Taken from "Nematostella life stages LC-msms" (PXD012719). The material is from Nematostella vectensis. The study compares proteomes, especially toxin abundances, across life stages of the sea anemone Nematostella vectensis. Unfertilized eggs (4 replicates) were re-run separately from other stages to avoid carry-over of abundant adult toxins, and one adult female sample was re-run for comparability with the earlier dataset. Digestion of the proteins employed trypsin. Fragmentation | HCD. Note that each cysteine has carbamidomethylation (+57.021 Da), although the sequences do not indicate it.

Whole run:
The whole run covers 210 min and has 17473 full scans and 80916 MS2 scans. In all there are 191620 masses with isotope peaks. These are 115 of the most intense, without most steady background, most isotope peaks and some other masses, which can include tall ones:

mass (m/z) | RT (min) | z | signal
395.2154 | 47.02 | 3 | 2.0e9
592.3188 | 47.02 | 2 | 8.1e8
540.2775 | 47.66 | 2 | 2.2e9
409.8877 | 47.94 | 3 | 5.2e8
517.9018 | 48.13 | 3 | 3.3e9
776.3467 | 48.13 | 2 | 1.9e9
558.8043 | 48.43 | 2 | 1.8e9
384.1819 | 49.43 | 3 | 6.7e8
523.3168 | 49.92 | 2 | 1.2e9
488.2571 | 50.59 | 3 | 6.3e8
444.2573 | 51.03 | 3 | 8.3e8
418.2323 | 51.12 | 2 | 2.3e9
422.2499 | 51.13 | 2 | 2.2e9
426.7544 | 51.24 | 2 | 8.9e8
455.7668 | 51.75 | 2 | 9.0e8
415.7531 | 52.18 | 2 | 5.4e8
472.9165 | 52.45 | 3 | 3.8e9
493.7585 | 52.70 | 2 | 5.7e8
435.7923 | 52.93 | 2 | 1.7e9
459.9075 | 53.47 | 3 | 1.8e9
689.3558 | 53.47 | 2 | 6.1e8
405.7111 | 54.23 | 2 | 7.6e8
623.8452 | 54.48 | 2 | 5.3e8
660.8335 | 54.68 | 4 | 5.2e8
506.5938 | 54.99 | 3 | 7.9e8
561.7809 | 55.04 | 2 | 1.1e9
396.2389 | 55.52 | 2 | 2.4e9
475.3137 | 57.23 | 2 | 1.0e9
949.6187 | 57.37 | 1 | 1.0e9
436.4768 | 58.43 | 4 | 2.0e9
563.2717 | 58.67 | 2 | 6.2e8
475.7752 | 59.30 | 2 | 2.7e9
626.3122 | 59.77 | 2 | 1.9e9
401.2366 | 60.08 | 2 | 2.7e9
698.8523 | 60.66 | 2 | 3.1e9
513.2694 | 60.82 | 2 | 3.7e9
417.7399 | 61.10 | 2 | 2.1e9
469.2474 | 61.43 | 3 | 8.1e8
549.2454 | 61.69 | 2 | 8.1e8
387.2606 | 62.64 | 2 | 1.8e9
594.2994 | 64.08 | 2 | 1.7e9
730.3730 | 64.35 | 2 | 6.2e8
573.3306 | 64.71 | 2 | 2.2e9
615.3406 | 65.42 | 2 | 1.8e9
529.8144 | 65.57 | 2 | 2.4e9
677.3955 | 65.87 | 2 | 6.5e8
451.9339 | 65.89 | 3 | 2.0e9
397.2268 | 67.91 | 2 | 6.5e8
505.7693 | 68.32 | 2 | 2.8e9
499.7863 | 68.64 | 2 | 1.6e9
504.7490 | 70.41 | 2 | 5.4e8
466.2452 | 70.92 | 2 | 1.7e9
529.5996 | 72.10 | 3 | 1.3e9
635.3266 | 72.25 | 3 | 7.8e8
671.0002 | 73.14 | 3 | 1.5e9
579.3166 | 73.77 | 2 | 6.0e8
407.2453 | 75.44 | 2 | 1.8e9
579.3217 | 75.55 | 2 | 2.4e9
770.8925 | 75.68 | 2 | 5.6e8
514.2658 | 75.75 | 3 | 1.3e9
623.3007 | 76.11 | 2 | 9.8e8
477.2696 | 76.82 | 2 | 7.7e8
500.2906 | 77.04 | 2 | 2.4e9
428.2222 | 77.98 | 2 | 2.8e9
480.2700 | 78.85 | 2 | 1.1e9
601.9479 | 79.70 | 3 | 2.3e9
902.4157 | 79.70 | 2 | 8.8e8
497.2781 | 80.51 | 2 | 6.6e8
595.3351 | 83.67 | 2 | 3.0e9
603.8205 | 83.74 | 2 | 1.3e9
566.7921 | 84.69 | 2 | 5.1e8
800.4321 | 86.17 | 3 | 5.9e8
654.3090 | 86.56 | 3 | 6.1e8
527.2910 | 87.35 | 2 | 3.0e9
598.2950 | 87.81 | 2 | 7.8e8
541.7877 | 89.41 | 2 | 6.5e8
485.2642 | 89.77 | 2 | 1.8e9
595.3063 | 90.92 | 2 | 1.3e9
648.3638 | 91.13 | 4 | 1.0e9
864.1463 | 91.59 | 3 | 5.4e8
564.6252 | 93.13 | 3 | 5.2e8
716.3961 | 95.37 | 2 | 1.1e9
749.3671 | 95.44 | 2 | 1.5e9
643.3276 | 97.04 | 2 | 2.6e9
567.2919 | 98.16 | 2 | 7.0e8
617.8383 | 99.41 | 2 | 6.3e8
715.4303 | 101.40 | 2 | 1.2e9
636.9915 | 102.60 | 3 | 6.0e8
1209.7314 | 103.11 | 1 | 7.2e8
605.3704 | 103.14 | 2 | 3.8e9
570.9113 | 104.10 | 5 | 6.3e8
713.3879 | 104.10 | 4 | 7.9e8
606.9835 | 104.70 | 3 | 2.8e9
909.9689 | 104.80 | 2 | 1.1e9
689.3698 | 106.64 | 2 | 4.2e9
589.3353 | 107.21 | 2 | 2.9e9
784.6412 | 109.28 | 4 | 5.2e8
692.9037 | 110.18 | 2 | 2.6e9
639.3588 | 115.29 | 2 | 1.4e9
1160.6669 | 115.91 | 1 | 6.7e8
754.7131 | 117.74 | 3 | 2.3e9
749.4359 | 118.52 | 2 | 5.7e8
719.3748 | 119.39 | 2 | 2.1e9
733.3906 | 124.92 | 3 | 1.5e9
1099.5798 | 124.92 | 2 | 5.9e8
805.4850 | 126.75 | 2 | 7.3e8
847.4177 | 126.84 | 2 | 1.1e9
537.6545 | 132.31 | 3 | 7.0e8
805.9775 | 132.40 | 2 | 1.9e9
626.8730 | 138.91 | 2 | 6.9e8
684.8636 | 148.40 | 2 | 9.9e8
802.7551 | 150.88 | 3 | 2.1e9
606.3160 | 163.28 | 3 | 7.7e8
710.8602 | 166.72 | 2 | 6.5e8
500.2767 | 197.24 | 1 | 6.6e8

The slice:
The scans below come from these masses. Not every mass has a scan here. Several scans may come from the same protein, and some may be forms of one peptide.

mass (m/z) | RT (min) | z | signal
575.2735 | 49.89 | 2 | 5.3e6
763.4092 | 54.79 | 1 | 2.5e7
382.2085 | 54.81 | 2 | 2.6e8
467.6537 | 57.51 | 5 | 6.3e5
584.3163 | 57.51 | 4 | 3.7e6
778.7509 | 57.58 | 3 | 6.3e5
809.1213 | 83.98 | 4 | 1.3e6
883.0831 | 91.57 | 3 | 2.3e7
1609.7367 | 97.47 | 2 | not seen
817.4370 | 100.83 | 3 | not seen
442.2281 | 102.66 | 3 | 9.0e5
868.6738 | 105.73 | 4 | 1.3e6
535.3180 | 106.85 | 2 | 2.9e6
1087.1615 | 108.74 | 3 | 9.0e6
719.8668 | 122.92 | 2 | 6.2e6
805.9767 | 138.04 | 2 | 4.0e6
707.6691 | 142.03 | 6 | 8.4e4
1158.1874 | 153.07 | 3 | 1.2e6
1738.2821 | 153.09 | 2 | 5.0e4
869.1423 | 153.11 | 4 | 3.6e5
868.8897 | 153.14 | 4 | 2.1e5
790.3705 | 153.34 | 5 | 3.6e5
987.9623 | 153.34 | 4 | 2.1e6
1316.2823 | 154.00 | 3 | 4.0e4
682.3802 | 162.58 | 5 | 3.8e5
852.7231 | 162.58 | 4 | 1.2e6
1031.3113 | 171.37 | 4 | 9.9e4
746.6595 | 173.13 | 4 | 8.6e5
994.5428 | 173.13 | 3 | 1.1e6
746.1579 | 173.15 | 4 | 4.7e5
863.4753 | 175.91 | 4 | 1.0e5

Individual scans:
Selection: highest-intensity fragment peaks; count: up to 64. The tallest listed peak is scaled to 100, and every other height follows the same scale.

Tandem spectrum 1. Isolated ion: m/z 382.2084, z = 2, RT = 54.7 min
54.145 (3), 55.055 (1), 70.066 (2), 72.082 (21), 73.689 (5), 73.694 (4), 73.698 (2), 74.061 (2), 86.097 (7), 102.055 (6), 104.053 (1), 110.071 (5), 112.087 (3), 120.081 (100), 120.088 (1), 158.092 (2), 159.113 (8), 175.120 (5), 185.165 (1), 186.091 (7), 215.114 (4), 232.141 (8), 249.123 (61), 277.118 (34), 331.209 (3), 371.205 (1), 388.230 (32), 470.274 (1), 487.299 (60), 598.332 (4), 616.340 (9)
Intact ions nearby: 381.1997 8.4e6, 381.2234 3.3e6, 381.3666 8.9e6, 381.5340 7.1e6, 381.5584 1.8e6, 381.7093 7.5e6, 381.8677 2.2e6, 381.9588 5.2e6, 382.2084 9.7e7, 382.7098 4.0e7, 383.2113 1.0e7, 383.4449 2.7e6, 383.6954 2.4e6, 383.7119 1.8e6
Peak labels: 72.08 imm. V; 102.06 imm. E; 112.09 imm. R-NH3; 120.08 imm. F; 158.09 y1-NH3+; 175.12 y1+; 215.11 y2-NH3+; 232.14 y2+; 249.12 a2+; 277.12 b2+; 331.21 y3+; 371.21 y4-NH3+; 388.23 y4+; 470.27 y5-NH3+; 487.30 y5+; 598.33 y6-H2O+; 616.34 y6+
Likeliest peptide: FEVGVGR
Est. probability: 0.99
Other possibilities: none found

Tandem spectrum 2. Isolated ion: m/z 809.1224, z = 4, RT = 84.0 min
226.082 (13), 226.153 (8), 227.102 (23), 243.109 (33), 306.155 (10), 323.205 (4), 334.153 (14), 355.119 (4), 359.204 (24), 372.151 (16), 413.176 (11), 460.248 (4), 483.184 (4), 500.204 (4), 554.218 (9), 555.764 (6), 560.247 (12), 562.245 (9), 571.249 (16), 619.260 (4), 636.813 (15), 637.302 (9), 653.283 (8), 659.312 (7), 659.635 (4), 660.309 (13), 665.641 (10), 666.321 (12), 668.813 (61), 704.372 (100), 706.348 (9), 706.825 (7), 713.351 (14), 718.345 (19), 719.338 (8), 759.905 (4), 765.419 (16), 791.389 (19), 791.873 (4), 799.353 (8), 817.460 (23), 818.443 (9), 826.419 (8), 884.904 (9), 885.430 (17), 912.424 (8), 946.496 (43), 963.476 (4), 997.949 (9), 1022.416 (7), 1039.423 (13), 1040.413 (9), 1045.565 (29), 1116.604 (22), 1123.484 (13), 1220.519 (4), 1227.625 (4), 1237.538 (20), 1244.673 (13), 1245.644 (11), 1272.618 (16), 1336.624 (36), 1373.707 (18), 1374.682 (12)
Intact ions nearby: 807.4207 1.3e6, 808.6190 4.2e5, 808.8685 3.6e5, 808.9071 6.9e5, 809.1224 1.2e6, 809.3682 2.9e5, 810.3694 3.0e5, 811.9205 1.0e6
Peak labels: 323.21 internal PPK; 413.18 internal PEW; 555.76 y9++; 560.25 internal PEWF; 562.25 b11++; 619.26 b12++; 636.81 y11-CH4SO++; 659.31 internal PEWFV; 660.31 y11-NH3++; 665.64 y16+++; 668.81 y11++; 713.35 y6+; 718.35 y12++; 791.87 y13++; 826.42 y7+; 884.90 y14++; 963.48 y8+; 997.95 y16++; 1123.48 b11+; 1220.52 b12-NH3+; 1237.54 b12+; 1272.62 y11-CH4SO+; 1336.62 y11+
Likeliest peptide: TPPKPEDDGGENPEWFVPEM[Oxidation]HLSNYTTK at M+2
Est. probability: 0.90
Other possibilities: none found

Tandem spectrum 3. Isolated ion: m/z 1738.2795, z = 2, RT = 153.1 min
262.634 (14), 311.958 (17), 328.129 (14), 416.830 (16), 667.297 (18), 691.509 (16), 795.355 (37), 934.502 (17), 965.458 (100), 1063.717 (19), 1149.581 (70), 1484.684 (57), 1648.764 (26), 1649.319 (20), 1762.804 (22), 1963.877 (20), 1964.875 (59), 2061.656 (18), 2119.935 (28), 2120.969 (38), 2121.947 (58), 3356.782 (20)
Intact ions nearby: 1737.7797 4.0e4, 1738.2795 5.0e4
Peak labels: 667.30 y5+; 795.36 y6+; 965.46 y8+; 1149.58 y10+; 1484.68 y13+; 1963.88 y17+; 1964.88 y17+ iso1
Likeliest peptide: VSAMCGMTSSDLLGVMANYGYDAIGIQNFCAR at M+3
Est. probability: 0.45
Other possibilities: VSAMCGMTSSDLLGVMAN[Deamidated]YGYDAIGIQNFCAR at M+2, 0.15
Deamidation and a 13C precursor both add about 1 Da.

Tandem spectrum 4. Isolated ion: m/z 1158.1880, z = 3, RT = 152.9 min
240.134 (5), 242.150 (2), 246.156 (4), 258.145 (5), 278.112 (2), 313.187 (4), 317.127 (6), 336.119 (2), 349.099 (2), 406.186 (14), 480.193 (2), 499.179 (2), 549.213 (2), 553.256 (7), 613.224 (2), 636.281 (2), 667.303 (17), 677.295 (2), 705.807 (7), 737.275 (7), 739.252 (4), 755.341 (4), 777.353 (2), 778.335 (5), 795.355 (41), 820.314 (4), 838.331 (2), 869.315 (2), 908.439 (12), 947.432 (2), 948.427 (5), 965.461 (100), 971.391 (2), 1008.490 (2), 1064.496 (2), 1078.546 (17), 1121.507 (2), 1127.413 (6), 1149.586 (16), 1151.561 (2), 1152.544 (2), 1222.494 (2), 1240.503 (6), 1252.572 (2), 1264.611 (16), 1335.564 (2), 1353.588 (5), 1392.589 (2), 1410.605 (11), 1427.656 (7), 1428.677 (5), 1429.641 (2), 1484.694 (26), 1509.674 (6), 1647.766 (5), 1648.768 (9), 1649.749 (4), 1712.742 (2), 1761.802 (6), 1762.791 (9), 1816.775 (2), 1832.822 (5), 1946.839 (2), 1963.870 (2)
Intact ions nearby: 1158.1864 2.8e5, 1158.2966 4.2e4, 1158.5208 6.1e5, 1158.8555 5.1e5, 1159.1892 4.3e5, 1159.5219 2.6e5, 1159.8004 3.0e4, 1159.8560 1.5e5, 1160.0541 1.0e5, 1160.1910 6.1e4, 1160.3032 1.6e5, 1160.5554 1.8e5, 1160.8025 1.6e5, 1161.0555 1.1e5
Peak labels: 240.13 b3-H2O+; 242.15 internal IQ; 246.16 y2+; 258.15 b3+; 278.11 internal NY; 317.13 internal MAN; 336.12 internal GYD; 349.10 internal MCG; 406.19 y3+; 480.19 internal MANY; 499.18 internal YGYD; 549.21 b5+; 553.26 y4+; 667.30 y5+; 737.28 b7+; 778.34 y6-NH3+; 795.36 y6+; 820.31 b8-H2O+; 838.33 b8+; 908.44 y7+; 948.43 y8-NH3+; 965.46 y8+; 1078.55 y9+; 1127.41 b11+; 1149.59 y10+; 1222.49 b12-H2O+; 1240.50 b12+; 1264.61 y11+; 1335.56 b13-H2O+; 1353.59 b13+; 1392.59 b14-H2O+; 1410.61 b14+; 1427.66 y12+; 1484.69 y13+; 1509.67 b15+; 1647.77 y14+; 1648.77 y14+ iso1; 1761.80 y15+; 1762.79 y15+ iso1; 1832.82 y16+; 1946.84 y17-NH3+; 1963.87 y17+
Likeliest peptide: VSAMCGMTSSDLLGVMANYGYDAIGIQNFCAR
Est. probability: 0.99
Other possibilities: none found

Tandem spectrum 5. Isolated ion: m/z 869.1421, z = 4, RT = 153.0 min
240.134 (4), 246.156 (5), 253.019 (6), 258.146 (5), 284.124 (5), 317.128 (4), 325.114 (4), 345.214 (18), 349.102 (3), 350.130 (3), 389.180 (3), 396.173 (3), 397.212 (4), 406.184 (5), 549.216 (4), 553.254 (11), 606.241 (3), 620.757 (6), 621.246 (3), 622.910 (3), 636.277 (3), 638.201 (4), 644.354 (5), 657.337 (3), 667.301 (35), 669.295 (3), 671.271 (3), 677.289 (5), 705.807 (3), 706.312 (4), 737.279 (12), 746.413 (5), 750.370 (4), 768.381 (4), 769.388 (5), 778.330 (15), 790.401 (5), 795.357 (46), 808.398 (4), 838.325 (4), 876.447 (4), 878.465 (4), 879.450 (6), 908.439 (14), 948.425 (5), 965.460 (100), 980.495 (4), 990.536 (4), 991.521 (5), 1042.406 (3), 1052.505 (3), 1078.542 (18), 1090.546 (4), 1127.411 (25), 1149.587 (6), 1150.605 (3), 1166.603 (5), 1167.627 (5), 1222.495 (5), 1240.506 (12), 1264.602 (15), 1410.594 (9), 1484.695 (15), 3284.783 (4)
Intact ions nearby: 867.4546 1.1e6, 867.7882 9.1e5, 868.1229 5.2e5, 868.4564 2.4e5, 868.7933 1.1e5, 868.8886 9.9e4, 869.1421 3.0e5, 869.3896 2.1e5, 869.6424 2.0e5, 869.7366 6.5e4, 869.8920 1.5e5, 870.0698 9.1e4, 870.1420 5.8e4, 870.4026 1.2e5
Peak labels: 240.13 b3-H2O+; 246.16 y2+; 258.15 b3+; 317.13 internal MAN; 349.10 internal MCG; 389.18 b4+; 406.18 y3+; 549.22 b5+; 553.25 y4+; 606.24 b6+; 667.30 y5+; 737.28 b7+; 778.33 y6-NH3+; 795.36 y6+; 838.33 b8+; 908.44 y7+; 948.43 y8-NH3+; 965.46 y8+; 1078.54 y9+; 1127.41 b11+; 1149.59 y10+; 1222.50 b12-H2O+; 1240.51 b12+; 1264.60 y11+; 1410.59 b14+; 1484.70 y13+
Likeliest peptide: VSAMCGMTSSDLLGVMANYGYDAIGIQNFCAR at M+1
Est. probability: 0.95
Other possibilities: none found

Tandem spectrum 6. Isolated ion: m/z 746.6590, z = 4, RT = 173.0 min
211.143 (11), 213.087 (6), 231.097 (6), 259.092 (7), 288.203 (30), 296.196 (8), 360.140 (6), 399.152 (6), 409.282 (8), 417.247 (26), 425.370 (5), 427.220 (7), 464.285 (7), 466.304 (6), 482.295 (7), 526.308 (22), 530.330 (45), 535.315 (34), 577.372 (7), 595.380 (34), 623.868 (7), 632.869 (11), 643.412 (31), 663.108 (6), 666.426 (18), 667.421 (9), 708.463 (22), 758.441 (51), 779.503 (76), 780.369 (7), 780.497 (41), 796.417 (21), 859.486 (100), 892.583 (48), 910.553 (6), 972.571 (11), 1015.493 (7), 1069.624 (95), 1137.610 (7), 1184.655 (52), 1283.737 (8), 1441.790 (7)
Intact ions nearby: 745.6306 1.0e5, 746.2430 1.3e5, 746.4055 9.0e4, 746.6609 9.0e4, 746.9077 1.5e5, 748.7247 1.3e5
Peak labels: 211.14 b2+; 213.09 internal DP; 231.10 internal TE; 259.09 internal EE; 288.20 y2+; 296.20 internal PVV; 360.14 internal TEE; 409.28 b4+; 417.25 y3+; 427.22 internal DPLT; 482.30 internal PVVSV; 526.31 y9-H2O++; 530.33 y4+; 535.32 y9++; 577.37 b6-H2O+; 595.38 b6+; 643.41 y5+; 708.46 b7+; 758.44 y6+; 779.50 b8+; 859.49 y7+; 892.58 b9+; 972.57 y8+; 1069.62 y9+; 1184.66 y10+; 1441.79 y13+
Likeliest peptide: IPVVSVIAIMGTTEESAVDPLTDILELR at M+2
Est. probability: 0.99
Other possibilities: none found

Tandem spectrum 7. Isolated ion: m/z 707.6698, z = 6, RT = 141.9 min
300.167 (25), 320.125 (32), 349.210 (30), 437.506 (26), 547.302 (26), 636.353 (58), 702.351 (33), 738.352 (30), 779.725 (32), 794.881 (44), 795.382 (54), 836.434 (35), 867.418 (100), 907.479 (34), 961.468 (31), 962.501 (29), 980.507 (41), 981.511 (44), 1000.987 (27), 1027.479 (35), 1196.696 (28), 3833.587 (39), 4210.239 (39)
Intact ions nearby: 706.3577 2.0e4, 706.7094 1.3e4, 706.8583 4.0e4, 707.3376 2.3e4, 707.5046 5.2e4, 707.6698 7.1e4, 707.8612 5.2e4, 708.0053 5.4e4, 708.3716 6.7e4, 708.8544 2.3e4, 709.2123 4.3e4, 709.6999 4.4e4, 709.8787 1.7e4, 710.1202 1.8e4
Peak labels: 349.21 y3+; 636.35 y6+; 702.35 b12++; 794.88 b14++; 795.38 b14++ iso1; 836.43 y8+; 907.48 y9+; 961.47 b17++
Likeliest peptide: YKGHVTWDTLMAANLGYMVALMYNQNNCAAEASTVTTK at M+3
Est. probability: 0.30
Other possibilities: YKGHVTWDTLMAANLGYMVALMYN[Deamidated]QNNCAAEASTVTTK at M+2, 0.10; YKGHVTWDTLMAANLGYMVALMYNQN[Deamidated]NCAAEASTVTTK at M+2, 0.05; YKGHVTWDTLMAANLGYMVALMYNQNN[Deamidated]CAAEASTVTTK at M+2, 0.05
Deamidation and a 13C precursor both add about 1 Da.

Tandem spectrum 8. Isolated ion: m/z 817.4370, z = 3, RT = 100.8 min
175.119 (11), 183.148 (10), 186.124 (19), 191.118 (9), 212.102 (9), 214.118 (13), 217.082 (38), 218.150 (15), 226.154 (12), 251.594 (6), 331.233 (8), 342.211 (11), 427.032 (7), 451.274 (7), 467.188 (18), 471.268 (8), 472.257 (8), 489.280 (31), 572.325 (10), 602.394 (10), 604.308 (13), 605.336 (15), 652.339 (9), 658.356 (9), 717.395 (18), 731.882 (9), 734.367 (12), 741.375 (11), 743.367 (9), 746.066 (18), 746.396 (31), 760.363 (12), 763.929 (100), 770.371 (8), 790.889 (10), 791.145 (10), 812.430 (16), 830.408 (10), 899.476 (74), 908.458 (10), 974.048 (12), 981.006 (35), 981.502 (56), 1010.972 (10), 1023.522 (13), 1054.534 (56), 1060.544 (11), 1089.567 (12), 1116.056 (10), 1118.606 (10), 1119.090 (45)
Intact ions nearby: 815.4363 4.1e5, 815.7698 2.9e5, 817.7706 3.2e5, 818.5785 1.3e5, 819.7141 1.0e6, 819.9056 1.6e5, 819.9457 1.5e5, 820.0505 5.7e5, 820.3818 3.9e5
Peak labels: 186.12 a2+; 214.12 b2+; 218.15 y2+; 331.23 y3+; 342.21 b3+; 471.27 b4-H2O+; 472.26 b4-NH3+; 489.28 b4+; 652.34 b5+; 746.07 y19+++; 746.40 b13++; 899.48 y16++; 981.01 y17++; 981.50 y17++ iso1; 1054.53 y18++; 1118.61 y19++
Likeliest peptide: NVKFYPLGLCDAIRNEEVLAK at M+1
Est. probability: 0.90
Other possibilities: none found

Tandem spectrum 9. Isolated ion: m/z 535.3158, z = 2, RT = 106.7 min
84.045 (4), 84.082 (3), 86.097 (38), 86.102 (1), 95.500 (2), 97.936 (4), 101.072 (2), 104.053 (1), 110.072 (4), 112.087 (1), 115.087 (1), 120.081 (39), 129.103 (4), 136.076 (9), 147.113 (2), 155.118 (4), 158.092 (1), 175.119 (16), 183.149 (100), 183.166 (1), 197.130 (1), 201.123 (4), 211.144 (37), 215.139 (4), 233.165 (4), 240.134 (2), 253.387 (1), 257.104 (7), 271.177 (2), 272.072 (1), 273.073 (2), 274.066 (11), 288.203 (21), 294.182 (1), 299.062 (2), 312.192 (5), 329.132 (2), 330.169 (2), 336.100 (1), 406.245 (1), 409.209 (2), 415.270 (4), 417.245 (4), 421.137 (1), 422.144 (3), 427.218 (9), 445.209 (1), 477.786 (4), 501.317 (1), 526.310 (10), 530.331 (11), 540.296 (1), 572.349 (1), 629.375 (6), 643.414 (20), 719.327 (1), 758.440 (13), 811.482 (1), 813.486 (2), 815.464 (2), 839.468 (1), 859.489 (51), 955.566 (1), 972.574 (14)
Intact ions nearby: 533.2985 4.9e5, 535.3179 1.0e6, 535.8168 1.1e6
Peak labels: 84.05 imm. E-H2O; 86.10 imm. L/I; 112.09 imm. R-NH3; 158.09 y1-NH3+; 175.12 y1+; 183.15 a2+; 197.13 internal LT-H2O; 211.14 b2+; 215.14 internal LT; 271.18 y2-NH3+; 288.20 y2+; 294.18 b3-H2O+; 312.19 b3+; 330.17 internal LTD; 409.21 b4-H2O+; 417.25 y3+; 427.22 b4+; 477.79 y8-H2O++; 526.31 prec-H2O++; 530.33 y4+; 643.41 y5+; 758.44 y6+; 859.49 y7+; 972.57 y8+
Likeliest peptide: PLTDILELR
Est. probability: 0.99
Other possibilities: none found

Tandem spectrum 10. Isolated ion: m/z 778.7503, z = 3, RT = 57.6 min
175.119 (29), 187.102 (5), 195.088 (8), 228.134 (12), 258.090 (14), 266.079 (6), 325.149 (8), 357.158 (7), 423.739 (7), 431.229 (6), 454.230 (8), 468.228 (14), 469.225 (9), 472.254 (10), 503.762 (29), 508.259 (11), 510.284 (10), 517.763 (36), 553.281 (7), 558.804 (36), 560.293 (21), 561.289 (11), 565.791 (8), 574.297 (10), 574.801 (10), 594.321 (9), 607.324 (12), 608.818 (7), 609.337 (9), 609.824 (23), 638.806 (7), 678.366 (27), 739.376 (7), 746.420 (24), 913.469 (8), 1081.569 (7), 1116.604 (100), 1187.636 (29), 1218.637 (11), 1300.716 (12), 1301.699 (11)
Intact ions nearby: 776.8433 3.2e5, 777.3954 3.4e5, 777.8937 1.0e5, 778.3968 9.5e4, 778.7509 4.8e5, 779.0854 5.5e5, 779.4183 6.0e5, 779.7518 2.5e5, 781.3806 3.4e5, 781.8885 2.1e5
Peak labels: 195.09 b2+; 258.09 internal PC; 357.16 internal PCV; 468.23 b8++; 510.28 y4+; 517.76 b9++; 558.80 y10++; 565.79 b10-NH3++; 574.30 b10++; 574.80 b10++ iso1; 594.32 y11++; 609.82 b11++; 678.37 b6+; 746.42 y6+; 1116.60 y10+; 1187.64 y11+; 1218.64 b11+; 1300.72 y12+
Likeliest peptide: HGLKQNPCVLAPTTAHVSLYK
Est. probability: 0.90
Other possibilities: none found

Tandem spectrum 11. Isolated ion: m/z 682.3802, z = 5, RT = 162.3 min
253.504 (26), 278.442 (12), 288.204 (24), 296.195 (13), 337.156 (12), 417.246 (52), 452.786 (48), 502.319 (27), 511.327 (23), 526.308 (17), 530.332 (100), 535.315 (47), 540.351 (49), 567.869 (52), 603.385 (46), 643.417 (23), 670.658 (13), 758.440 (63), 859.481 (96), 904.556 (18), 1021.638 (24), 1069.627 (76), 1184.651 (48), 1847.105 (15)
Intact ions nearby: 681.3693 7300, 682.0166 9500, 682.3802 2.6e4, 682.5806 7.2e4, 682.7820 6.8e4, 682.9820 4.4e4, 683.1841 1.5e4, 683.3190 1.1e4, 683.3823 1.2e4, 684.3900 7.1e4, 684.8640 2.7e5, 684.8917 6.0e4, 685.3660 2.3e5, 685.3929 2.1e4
Relative to scan 9, the neutral mass is about 2338.25 Da heavier. Shared peaks include that scan's y2+, y3+, y4+, y5+, y6+ and y7+.
Peak labels: 288.20 y2+; 296.20 internal PVV; 417.25 y3+; 452.79 b9-H2O++; 502.32 b10-H2O++; 511.33 b10++; 526.31 y9-H2O++; 530.33 y4+; 535.32 y9++; 540.35 b5+; 567.87 b11++; 603.39 b12++; 643.42 y5+; 758.44 y6+; 859.48 y7+; 904.56 b9-H2O+; 1021.64 b10+; 1069.63 y9+; 1184.65 y10+
Likeliest peptide: LANKIPVVSVIAIMGTTEESAVDPLTDILELR
Est. probability: 0.90
Other possibilities: none found

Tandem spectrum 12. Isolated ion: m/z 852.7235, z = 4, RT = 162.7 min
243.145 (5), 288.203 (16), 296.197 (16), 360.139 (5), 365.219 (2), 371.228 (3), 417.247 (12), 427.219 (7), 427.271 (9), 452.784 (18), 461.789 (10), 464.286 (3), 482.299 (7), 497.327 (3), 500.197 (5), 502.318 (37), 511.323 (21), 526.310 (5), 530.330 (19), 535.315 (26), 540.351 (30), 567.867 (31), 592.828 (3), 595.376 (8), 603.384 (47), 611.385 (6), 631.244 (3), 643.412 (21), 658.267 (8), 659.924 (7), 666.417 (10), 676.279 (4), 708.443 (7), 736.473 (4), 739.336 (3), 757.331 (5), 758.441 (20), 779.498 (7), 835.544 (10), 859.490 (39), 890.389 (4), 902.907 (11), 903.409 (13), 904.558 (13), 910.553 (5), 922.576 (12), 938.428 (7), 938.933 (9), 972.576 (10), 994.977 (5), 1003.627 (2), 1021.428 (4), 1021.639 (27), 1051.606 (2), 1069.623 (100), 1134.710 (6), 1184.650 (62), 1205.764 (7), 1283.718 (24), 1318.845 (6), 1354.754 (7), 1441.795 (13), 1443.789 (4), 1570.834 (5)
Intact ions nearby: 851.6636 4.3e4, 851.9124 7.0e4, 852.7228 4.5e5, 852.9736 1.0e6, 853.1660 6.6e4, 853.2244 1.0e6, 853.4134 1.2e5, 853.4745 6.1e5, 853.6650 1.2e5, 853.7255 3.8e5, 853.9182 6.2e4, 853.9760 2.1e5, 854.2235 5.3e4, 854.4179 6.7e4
Same neutral mass as scan 11, in a different charge state and at about the same time. The peaks in common include that scan's y3+, y4+, y5+, y6+, y7+, y9+, y9++ and y10+.
Peak labels: 243.15 internal NK; 288.20 y2+; 296.20 internal PVV; 360.14 internal TEE; 371.23 internal SVIA; 417.25 y3+; 427.22 internal DPLT; 427.27 b4+; 452.78 b9-H2O++; 461.79 b9++; 482.30 internal PVVSV; 502.32 b10-H2O++; 511.32 b10++; 526.31 y9-H2O++; 530.33 y4+; 535.32 y9++; 540.35 b5+; 567.87 b11++; 592.83 y10++; 603.38 b12++; 643.41 y5+; 659.92 b13++; 736.47 b7+; 758.44 y6+; 835.54 b8+; 859.49 y7+; 904.56 b9-H2O+; 922.58 b9+; 972.58 y8+; 1003.63 b10-H2O+; 1021.64 b10+; 1051.61 y9-H2O+; 1069.62 y9+; 1134.71 b11+; 1184.65 y10+; 1205.76 b12+; 1283.72 y11+; 1318.85 b13+; 1354.75 y12+; 1441.80 y13+; 1570.83 y14+
Likeliest peptide: LANKIPVVSVIAIMGTTEESAVDPLTDILELR
Est. probability: 0.99
Other possibilities: none found

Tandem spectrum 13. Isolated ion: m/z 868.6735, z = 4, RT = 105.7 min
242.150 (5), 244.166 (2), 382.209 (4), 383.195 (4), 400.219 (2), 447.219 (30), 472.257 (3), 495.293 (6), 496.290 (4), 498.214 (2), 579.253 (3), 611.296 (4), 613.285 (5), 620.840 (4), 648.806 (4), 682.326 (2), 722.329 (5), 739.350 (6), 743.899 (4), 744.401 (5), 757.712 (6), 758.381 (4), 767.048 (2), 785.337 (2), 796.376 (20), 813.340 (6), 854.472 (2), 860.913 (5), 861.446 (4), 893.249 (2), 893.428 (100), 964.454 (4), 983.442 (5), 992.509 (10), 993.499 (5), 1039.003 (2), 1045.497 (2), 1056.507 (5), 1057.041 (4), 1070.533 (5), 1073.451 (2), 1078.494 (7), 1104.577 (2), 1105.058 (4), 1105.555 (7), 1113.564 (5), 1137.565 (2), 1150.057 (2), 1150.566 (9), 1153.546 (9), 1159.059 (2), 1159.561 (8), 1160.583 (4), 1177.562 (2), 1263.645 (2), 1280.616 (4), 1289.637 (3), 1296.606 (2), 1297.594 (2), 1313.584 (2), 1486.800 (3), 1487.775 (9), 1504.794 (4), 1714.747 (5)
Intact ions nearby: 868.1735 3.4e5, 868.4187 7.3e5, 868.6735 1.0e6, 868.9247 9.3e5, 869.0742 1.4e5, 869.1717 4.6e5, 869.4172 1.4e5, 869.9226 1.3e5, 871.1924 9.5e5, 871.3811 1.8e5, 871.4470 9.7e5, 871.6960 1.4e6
Peak labels: 242.15 b2+; 382.21 b4-H2O+; 383.20 b4-NH3+; 400.22 b4+; 447.22 y8++; 472.26 b9-H2O++; 495.29 b5-H2O+; 498.21 y3+; 611.30 y4+; 682.33 y5+; 722.33 y6-NH3+; 739.35 y6+; 743.90 b14-H2O++; 744.40 b14-NH3++; 796.38 y7+; 861.45 b16-NH3++; 893.43 y8+; 1056.51 y9+; 1150.57 b21-H2O++; 1153.55 y10+; 1159.56 b21++; 1280.62 b23-H2O++; 1289.64 b23++; 1313.58 y11+; 1486.80 b14-H2O+; 1487.78 b14-NH3+; 1504.79 b14+
Likeliest peptide: QLSAIPHVDTITIDPHKSGFCPYPGGAICYR at M+1
Est. probability: 0.90
Other possibilities: none found

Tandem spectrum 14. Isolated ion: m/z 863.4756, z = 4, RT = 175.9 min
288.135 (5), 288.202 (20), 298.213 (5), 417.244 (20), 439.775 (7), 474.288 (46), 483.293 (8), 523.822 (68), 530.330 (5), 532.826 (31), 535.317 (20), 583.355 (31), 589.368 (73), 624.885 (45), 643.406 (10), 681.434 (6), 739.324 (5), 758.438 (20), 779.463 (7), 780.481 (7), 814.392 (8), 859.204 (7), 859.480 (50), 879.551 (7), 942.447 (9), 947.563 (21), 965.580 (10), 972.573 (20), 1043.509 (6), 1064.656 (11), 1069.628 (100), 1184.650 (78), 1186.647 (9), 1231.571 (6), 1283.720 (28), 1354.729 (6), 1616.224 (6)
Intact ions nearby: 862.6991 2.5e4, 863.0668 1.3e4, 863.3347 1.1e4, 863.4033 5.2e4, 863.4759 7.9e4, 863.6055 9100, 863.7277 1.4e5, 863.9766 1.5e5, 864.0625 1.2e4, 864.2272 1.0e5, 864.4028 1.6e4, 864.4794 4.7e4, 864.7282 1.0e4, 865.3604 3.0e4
Against scan 12, the neutral mass is about 43.01 Da heavier. Shared peaks include that scan's y5+, y6+, y7+, y8+, y9+, y9++, y10+ and y11+. Moved by the same mass, divided by the ion's charge: scan 12's b5+ to 583.36, b7+ to 779.46, b9+ to 965.58, b9++ to 483.29, b10+ to 1064.66.
Peak labels: 288.20 y2+; 298.21 internal IAI; 417.24 y3+; 439.78 b8++; 474.29 b9-H2O++; 483.29 b9++; 523.82 b10-H2O++; 530.33 y4+; 532.83 b10++; 535.32 y9++; 583.36 b5+; 589.37 b11++; 624.89 b12++; 643.41 y5+; 681.43 b13++; 758.44 y6+; 779.46 b7+; 859.20 prec-NH3++++; 859.48 y7+; 947.56 b9-H2O+; 965.58 b9+; 972.57 y8+; 1064.66 b10+; 1069.63 y9+; 1184.65 y10+; 1283.72 y11+
Likeliest peptide: [Carbamyl]-LANKIPVVSVIAIMGTTEESAVDPLTDILELR
Est. probability: 0.65
Other possibilities: none found

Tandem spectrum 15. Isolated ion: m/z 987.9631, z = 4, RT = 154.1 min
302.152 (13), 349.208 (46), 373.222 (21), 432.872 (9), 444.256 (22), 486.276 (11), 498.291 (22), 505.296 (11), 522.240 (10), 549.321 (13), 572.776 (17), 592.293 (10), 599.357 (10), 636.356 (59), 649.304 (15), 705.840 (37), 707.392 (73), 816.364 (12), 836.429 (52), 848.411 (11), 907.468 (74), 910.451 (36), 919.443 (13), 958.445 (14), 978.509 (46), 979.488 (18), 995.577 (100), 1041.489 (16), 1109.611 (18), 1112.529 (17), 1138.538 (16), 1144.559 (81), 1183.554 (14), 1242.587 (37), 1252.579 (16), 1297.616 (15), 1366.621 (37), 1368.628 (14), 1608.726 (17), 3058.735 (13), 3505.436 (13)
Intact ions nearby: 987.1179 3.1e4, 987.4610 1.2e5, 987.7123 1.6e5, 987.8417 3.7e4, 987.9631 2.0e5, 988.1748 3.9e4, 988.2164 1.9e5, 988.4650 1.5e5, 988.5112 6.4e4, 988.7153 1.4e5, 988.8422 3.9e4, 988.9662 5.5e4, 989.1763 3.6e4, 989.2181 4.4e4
Peak labels: 302.15 internal MVA; 349.21 y3+; 522.24 internal LMYN; 549.32 y5+; 636.36 y6+; 649.30 b12++; 705.84 b13++; 707.39 y7+; 836.43 y8+; 907.47 y9+; 910.45 b8+; 978.51 y10+; 1041.49 b9+; 1112.53 b10+; 1138.54 y11+; 1183.55 b11+; 1252.58 y12+; 1297.62 b12+; 1366.62 y13+; 1608.73 y15+
Likeliest peptide: GHVTWDTLMAANLGYMVALMYNQNNCAAEASTVTTK at M+2
Est. probability: 0.90
Other possibilities: none found

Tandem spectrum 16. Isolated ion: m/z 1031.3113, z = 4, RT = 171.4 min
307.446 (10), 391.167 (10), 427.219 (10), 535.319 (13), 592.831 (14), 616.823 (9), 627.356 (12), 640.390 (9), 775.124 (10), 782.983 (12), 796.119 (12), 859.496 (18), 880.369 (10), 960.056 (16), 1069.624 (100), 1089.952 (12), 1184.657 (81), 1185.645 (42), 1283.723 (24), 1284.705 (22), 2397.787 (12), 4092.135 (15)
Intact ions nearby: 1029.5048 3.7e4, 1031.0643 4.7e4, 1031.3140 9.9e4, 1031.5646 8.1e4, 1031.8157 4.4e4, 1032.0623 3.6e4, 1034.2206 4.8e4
Peak labels: 391.17 internal MGTT; 427.22 internal DPLT; 535.32 y9++; 592.83 y10++; 627.36 b11++; 640.39 b18+++; 859.50 y7+; 960.06 b18++; 1069.62 y9+; 1184.66 y10+; 1283.72 y11+
Likeliest peptide: DLLEDKLANKIPVVSVIAIMGTTEESAVDPLTDILELR at M+1
Est. probability: 0.60
Other possibilities: none found

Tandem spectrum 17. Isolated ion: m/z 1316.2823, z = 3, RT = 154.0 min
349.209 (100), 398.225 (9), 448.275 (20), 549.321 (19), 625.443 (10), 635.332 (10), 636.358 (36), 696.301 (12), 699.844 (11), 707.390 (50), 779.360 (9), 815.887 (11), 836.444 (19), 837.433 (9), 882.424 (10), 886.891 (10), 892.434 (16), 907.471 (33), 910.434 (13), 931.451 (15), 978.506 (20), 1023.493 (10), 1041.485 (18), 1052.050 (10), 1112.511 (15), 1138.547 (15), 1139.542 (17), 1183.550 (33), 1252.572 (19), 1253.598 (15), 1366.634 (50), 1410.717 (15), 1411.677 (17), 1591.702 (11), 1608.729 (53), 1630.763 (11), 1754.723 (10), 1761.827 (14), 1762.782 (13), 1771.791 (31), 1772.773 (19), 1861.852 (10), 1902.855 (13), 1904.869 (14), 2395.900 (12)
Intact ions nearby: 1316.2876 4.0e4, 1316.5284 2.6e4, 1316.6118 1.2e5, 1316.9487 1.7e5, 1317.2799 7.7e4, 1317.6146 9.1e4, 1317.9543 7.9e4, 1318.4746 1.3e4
Peak labels: 349.21 y3+; 448.28 y4+; 549.32 y5+; 636.36 y6+; 696.30 b6+; 707.39 y7+; 779.36 b7-H2O+; 815.89 b15++; 836.44 y8+; 892.43 b8-H2O+; 907.47 y9+; 910.43 b8+; 978.51 y10+; 1041.49 b9+; 1112.51 b10+; 1138.55 y11+; 1139.54 y11+ iso1; 1183.55 b11+; 1252.57 y12+; 1366.63 y13+; 1591.70 y15-NH3+; 1608.73 y15+; 1630.76 b15+; 1761.83 b16+; 1771.79 y16+; 1902.86 y17+
Likeliest peptide: GHVTWDTLMAANLGYMVALMYNQNNCAAEASTVTTK
Est. probability: 0.99
Other possibilities: none found

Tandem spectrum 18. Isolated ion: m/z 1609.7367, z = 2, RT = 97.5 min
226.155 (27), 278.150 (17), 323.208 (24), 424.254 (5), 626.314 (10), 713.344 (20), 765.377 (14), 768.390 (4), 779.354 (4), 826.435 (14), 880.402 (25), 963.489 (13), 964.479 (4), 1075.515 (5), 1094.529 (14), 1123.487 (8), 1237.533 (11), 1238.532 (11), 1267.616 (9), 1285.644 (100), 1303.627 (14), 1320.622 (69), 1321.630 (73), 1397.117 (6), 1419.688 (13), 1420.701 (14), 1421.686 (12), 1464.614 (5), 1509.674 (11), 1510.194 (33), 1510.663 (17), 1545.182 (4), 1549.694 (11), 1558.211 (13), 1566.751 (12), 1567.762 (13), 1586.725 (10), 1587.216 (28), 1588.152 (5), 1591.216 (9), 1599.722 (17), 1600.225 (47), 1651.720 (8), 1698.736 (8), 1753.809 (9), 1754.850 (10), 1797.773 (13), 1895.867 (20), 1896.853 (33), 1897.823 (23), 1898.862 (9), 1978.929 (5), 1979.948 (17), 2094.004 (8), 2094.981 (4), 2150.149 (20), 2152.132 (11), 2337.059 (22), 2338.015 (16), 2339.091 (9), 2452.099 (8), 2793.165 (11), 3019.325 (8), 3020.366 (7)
Peak labels: 226.16 internal PK; 278.15 b3-H2O+; 323.21 internal PPK; 424.25 b4+; 626.31 y5+; 713.34 y6+; 765.38 b7+; 826.44 y7+; 880.40 b8+; 963.49 y8+; 1094.53 y9+; 1123.49 b11+; 1238.53 b12+; 1320.62 y11+; 1321.63 y11+ iso1; 1397.12 y24++; 1419.69 y12+; 1420.70 y12+ iso1; 1464.61 b14+; 1509.67 y26++; 1549.69 y27-NH3++; 1558.21 y27++; 1566.75 y13+; 1567.76 y13+ iso1; 1599.72 prec-H2O++; 1600.23 prec-NH3++; 1797.77 b16+; 1896.85 b17+; 1978.93 y16+; 1979.95 y16+ iso1; 2094.00 y17+; 2337.06 y20+; 2452.10 y21+; 2793.17 y24+
Likeliest peptide: TPPKPEDDGGEN[Deamidated]PEWFVPEMHLSNYTTK at M+2
Est. probability: 0.90
Other possibilities: none found

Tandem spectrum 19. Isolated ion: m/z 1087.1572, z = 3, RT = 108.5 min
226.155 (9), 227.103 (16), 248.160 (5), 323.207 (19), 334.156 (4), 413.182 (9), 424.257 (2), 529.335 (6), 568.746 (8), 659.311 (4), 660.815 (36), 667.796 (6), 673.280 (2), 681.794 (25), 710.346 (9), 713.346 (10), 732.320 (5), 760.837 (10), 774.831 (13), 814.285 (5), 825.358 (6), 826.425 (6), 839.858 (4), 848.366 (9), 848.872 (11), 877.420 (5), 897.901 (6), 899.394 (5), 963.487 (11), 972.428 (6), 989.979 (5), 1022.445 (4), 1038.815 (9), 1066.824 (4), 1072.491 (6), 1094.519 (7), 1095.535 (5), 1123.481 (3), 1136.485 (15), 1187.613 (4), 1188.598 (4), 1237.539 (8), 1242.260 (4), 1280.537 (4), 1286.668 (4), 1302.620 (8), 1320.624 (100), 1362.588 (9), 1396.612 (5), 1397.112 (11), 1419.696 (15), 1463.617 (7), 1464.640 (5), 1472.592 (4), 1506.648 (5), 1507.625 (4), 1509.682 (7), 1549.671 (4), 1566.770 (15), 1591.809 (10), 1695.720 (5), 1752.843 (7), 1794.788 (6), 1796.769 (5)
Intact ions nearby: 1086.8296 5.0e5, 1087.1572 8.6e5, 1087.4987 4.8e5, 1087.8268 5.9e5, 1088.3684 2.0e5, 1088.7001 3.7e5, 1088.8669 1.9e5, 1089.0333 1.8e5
Peak labels: 226.16 internal PK; 227.10 internal PE; 248.16 y2+; 323.21 internal PPK; 334.16 internal WF; 424.26 b4+; 660.82 y11++; 667.80 b13++; 710.35 y12++; 713.35 y6+; 826.43 y7+; 963.49 y8+; 1094.52 y9+; 1123.48 b11+; 1237.54 b12+; 1302.62 y11-H2O+; 1320.62 y11+; 1419.70 y12+; 1506.65 b26++; 1507.63 b14+; 1566.77 y13+; 1752.84 y14+
Likeliest peptide: TPPKPEDDGGENPE[Carboxy]WFVPEMHLSNYTTK
Est. probability: 0.35
Other possibilities: none found

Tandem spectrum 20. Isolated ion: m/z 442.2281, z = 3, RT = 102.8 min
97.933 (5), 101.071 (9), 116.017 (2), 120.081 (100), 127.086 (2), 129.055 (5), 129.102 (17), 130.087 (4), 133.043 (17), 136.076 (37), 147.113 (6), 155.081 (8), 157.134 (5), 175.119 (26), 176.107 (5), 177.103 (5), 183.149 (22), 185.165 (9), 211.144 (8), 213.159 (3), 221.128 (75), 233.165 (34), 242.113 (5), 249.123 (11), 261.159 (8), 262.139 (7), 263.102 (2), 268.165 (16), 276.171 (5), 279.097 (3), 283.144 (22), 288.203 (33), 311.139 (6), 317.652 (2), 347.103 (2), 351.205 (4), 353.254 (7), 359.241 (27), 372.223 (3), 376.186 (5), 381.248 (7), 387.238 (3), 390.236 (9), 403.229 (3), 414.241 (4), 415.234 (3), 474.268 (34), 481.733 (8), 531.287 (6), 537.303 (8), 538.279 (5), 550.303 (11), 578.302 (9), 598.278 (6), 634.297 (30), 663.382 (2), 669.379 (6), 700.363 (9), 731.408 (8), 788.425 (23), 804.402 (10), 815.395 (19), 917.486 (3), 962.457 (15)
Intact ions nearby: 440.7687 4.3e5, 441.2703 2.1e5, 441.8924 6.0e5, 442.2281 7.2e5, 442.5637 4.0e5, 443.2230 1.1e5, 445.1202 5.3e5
Peak labels: 120.08 imm. F; 133.04 imm. C(cam); 136.08 imm. Y; 175.12 y1+; 183.15 internal PL-CO; 211.14 internal PL; 268.17 internal PLG; 283.14 a2+; 288.20 y2+; 311.14 b2+; 317.65 y5++; 347.10 internal CDA; 359.24 y3+; 381.25 internal PLGL; 474.27 y4+; 550.30 a5+; 578.30 b5+; 634.30 y5+; 804.40 y7+; 917.49 y8+
Likeliest peptide: FYPLGLCDAIR
Est. probability: 0.99
Other possibilities: none found

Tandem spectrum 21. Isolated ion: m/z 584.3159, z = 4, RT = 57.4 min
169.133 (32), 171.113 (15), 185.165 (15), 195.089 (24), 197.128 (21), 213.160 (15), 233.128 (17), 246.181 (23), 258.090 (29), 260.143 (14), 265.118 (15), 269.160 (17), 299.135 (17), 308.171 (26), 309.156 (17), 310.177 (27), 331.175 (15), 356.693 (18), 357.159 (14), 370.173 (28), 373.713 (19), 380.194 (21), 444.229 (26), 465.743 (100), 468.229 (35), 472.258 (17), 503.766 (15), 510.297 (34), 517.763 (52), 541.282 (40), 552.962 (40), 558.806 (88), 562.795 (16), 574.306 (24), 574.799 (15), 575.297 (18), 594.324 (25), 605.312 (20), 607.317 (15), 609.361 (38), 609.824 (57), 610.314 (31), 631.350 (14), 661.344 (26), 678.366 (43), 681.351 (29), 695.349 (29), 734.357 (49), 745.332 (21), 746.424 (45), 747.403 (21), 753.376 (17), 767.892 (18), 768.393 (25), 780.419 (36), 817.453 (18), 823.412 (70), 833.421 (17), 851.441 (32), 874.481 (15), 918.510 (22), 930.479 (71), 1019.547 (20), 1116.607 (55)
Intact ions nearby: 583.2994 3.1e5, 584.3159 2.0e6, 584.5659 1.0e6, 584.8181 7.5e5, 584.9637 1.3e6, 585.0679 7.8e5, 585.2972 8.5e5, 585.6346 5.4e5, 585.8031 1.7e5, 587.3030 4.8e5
Same neutral mass as scan 10, in a different charge state and at about the same time. The peaks in common include scan 10's b8++, b9++, b10++, b11++, y6+, y10+, y10++ and y11++.
Peak labels: 171.11 internal GL; 185.17 internal VL-CO; 195.09 b2+; 213.16 internal VL; 258.09 internal PC; 308.17 b3+; 310.18 y2+; 331.18 b6-NH3++; 357.16 internal PCV; 373.71 y6++; 444.23 internal CVLA; 468.23 b8++; 510.30 y4+; 517.76 b9++; 541.28 internal PCVLA; 552.96 y15+++; 558.81 y10++; 574.31 b10++; 594.32 y11++; 607.32 internal PTTAHV; 609.36 y5+; 609.82 b11++; 661.34 b6-NH3+; 678.37 b6+; 746.42 y6+; 780.42 y14++; 817.45 y7+; 918.51 y8+; 1019.55 y9+; 1116.61 y10+
Likeliest peptide: HGLKQNPCVLAPTTAHVSLYK
Est. probability: 0.99
Other possibilities: none found

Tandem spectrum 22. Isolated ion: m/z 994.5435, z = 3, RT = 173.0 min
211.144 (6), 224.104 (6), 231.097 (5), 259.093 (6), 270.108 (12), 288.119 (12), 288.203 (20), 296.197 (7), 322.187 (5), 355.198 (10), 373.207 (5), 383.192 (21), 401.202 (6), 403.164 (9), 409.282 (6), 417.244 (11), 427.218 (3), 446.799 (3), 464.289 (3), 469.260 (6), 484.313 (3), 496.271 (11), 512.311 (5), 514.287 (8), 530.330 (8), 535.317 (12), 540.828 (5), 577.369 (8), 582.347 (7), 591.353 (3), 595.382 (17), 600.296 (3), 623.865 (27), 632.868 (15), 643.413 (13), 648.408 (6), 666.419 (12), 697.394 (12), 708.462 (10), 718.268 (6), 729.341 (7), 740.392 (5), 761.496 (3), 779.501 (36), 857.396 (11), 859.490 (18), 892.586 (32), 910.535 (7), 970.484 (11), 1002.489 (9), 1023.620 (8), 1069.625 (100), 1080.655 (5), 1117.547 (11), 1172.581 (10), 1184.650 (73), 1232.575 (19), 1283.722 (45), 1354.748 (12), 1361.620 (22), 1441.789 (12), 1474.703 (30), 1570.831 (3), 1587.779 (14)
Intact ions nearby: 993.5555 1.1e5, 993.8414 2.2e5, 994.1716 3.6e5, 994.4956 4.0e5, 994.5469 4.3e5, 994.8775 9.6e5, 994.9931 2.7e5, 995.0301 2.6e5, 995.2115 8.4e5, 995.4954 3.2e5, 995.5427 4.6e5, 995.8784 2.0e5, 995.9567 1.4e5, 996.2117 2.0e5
Relative to scan 11, this peptide measures about 426.26 Da lighter. Shared peaks include that scan's y2+, y3+, y4+, y5+, y7+, y9+, y9++ and y10+. Moved by the same mass: that scan's b10+ to 595.38 (b6+ here).
Peak labels: 211.14 b2+; 231.10 internal TE; 259.09 internal EE; 270.11 internal ESA-H2O; 288.12 internal ESA; 288.20 y2+; 296.20 internal PVV; 383.19 internal AVDP; 409.28 b4+; 417.24 y3+; 427.22 internal DPLT; 530.33 y4+; 535.32 y9++; 577.37 b6-H2O+; 595.38 b6+; 643.41 y5+; 708.46 b7+; 761.50 b8-H2O+; 779.50 b8+; 859.49 y7+; 892.59 b9+; 1023.62 b10+; 1069.63 y9+; 1080.66 b11+; 1184.65 y10+; 1283.72 y11+; 1354.75 y12+; 1441.79 y13+; 1570.83 y14+
Likeliest peptide: IPVVSVIAIMGTTEESAVDPLTDILELR
Est. probability: 0.99
Other possibilities: none found

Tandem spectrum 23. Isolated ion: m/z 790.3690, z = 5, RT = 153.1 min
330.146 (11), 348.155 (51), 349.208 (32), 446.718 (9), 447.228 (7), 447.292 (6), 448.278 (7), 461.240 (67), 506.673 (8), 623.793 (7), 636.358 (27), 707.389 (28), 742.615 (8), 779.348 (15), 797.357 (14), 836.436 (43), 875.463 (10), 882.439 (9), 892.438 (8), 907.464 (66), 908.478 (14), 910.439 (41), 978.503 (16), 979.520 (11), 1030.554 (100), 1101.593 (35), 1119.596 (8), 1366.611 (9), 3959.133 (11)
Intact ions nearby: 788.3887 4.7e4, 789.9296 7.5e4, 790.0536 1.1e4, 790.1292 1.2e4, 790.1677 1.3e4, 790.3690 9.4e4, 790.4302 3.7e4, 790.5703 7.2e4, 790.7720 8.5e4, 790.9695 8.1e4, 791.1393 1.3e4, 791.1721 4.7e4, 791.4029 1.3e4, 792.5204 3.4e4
Peak labels: 349.21 y3+; 446.72 b8-H2O++; 448.28 y4+; 636.36 y6+; 707.39 y7+; 779.35 b7-H2O+; 797.36 b7+; 836.44 y8+; 882.44 a8+; 892.44 b8-H2O+; 907.46 y9+; 910.44 b8+; 978.50 y10+; 1366.61 y13+
Likeliest peptide: GHVTWDTLMAANLGYMVALMYNQNNCAAEASTVTTK at M+1
Est. probability: 0.40
Other possibilities: GHVTWDTLMAAN[Deamidated]LGYMVALMYNQNNCAAEASTVTTK, 0.15; GHVTWDTLMAANLGYMVALMYN[Deamidated]QNNCAAEASTVTTK, 0.15; GHVTWDTLMAANLGYMVALMYNQN[Deamidated]NCAAEASTVTTK, 0.10
Deamidation and a 13C precursor both add about 1 Da.

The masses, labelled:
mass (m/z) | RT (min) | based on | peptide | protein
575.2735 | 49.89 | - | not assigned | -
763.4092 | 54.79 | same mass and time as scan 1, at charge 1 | FEVGVGR | Uncharacterized protein (A7T892)
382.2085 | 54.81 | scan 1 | FEVGVGR | Uncharacterized protein (A7T892)
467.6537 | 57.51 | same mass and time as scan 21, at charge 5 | HGLKQNPCVLAPTTAHVSLYK | Uncharacterized protein (A7T892)
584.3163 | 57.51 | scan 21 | HGLKQNPCVLAPTTAHVSLYK | Uncharacterized protein (A7T892)
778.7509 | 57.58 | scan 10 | HGLKQNPCVLAPTTAHVSLYK | Uncharacterized protein (A7T892)
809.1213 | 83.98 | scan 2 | TPPKPEDDGGENPEWFVPEM[Oxidation]HLSNYTTK at M+2 | Uncharacterized protein (A7T892)
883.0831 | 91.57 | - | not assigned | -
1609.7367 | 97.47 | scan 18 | TPPKPEDDGGEN[Deamidated]PEWFVPEMHLSNYTTK at M+2 | Uncharacterized protein (A7T892)
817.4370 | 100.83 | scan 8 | NVKFYPLGLCDAIRNEEVLAK at M+1 | Uncharacterized protein (A7T892)
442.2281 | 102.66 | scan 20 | FYPLGLCDAIR | Uncharacterized protein (A7T892)
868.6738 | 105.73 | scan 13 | QLSAIPHVDTITIDPHKSGFCPYPGGAICYR at M+1 | Uncharacterized protein (A7T892)
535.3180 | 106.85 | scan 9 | PLTDILELR | Uncharacterized protein (A7T892)
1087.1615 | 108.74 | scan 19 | TPPKPEDDGGENPE[Carboxy]WFVPEMHLSNYTTK (only a guess) | Uncharacterized protein (A7T892), if the peptide is right
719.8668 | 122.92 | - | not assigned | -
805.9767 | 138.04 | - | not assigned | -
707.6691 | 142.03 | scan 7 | YKGHVTWDTLMAANLGYMVALMYNQNNCAAEASTVTTK at M+3 (only a guess) | Uncharacterized protein (A7T892), if the peptide is right
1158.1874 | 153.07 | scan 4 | VSAMCGMTSSDLLGVMANYGYDAIGIQNFCAR | Uncharacterized protein (A7T892)
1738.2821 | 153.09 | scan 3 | VSAMCGMTSSDLLGVMANYGYDAIGIQNFCAR at M+3 (only a guess) | Uncharacterized protein (A7T892), if the peptide is right
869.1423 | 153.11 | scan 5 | VSAMCGMTSSDLLGVMANYGYDAIGIQNFCAR at M+1 | Uncharacterized protein (A7T892)
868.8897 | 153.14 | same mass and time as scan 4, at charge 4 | VSAMCGMTSSDLLGVMANYGYDAIGIQNFCAR | Uncharacterized protein (A7T892)
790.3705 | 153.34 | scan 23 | GHVTWDTLMAANLGYMVALMYNQNNCAAEASTVTTK at M+1 (only a guess) | Uncharacterized protein (A7T892), if the peptide is right
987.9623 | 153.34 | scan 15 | GHVTWDTLMAANLGYMVALMYNQNNCAAEASTVTTK at M+2 | Uncharacterized protein (A7T892)
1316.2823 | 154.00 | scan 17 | GHVTWDTLMAANLGYMVALMYNQNNCAAEASTVTTK | Uncharacterized protein (A7T892)
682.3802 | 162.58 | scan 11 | LANKIPVVSVIAIMGTTEESAVDPLTDILELR | Uncharacterized protein (A7T892)
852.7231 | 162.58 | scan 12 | LANKIPVVSVIAIMGTTEESAVDPLTDILELR | Uncharacterized protein (A7T892)
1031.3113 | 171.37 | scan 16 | DLLEDKLANKIPVVSVIAIMGTTEESAVDPLTDILELR at M+1 (uncertain) | Uncharacterized protein (A7T892), if the peptide is right
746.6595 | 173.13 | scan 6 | IPVVSVIAIMGTTEESAVDPLTDILELR at M+2 | Uncharacterized protein (A7T892)
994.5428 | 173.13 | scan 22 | IPVVSVIAIMGTTEESAVDPLTDILELR | Uncharacterized protein (A7T892)
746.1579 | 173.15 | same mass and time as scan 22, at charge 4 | IPVVSVIAIMGTTEESAVDPLTDILELR | Uncharacterized protein (A7T892)
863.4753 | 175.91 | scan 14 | [Carbamyl]-LANKIPVVSVIAIMGTTEESAVDPLTDILELR (uncertain) | Uncharacterized protein (A7T892), if the peptide is right

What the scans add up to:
- Scans 1, 2, 4, 5, 6, 8, 9, 10, 11, 12, 13, 15, 17, 18, 20, 21 and 22: 11 peptides of Uncharacterized protein (NEMVEDRAFT_v1g60834, A7T892). These scans cover residues 81-123, 171-191, 231-283, 319-350 and 378-436 of its 585 residues. Scans 3, 7, 14, 16, 19 and 23 may belong here too.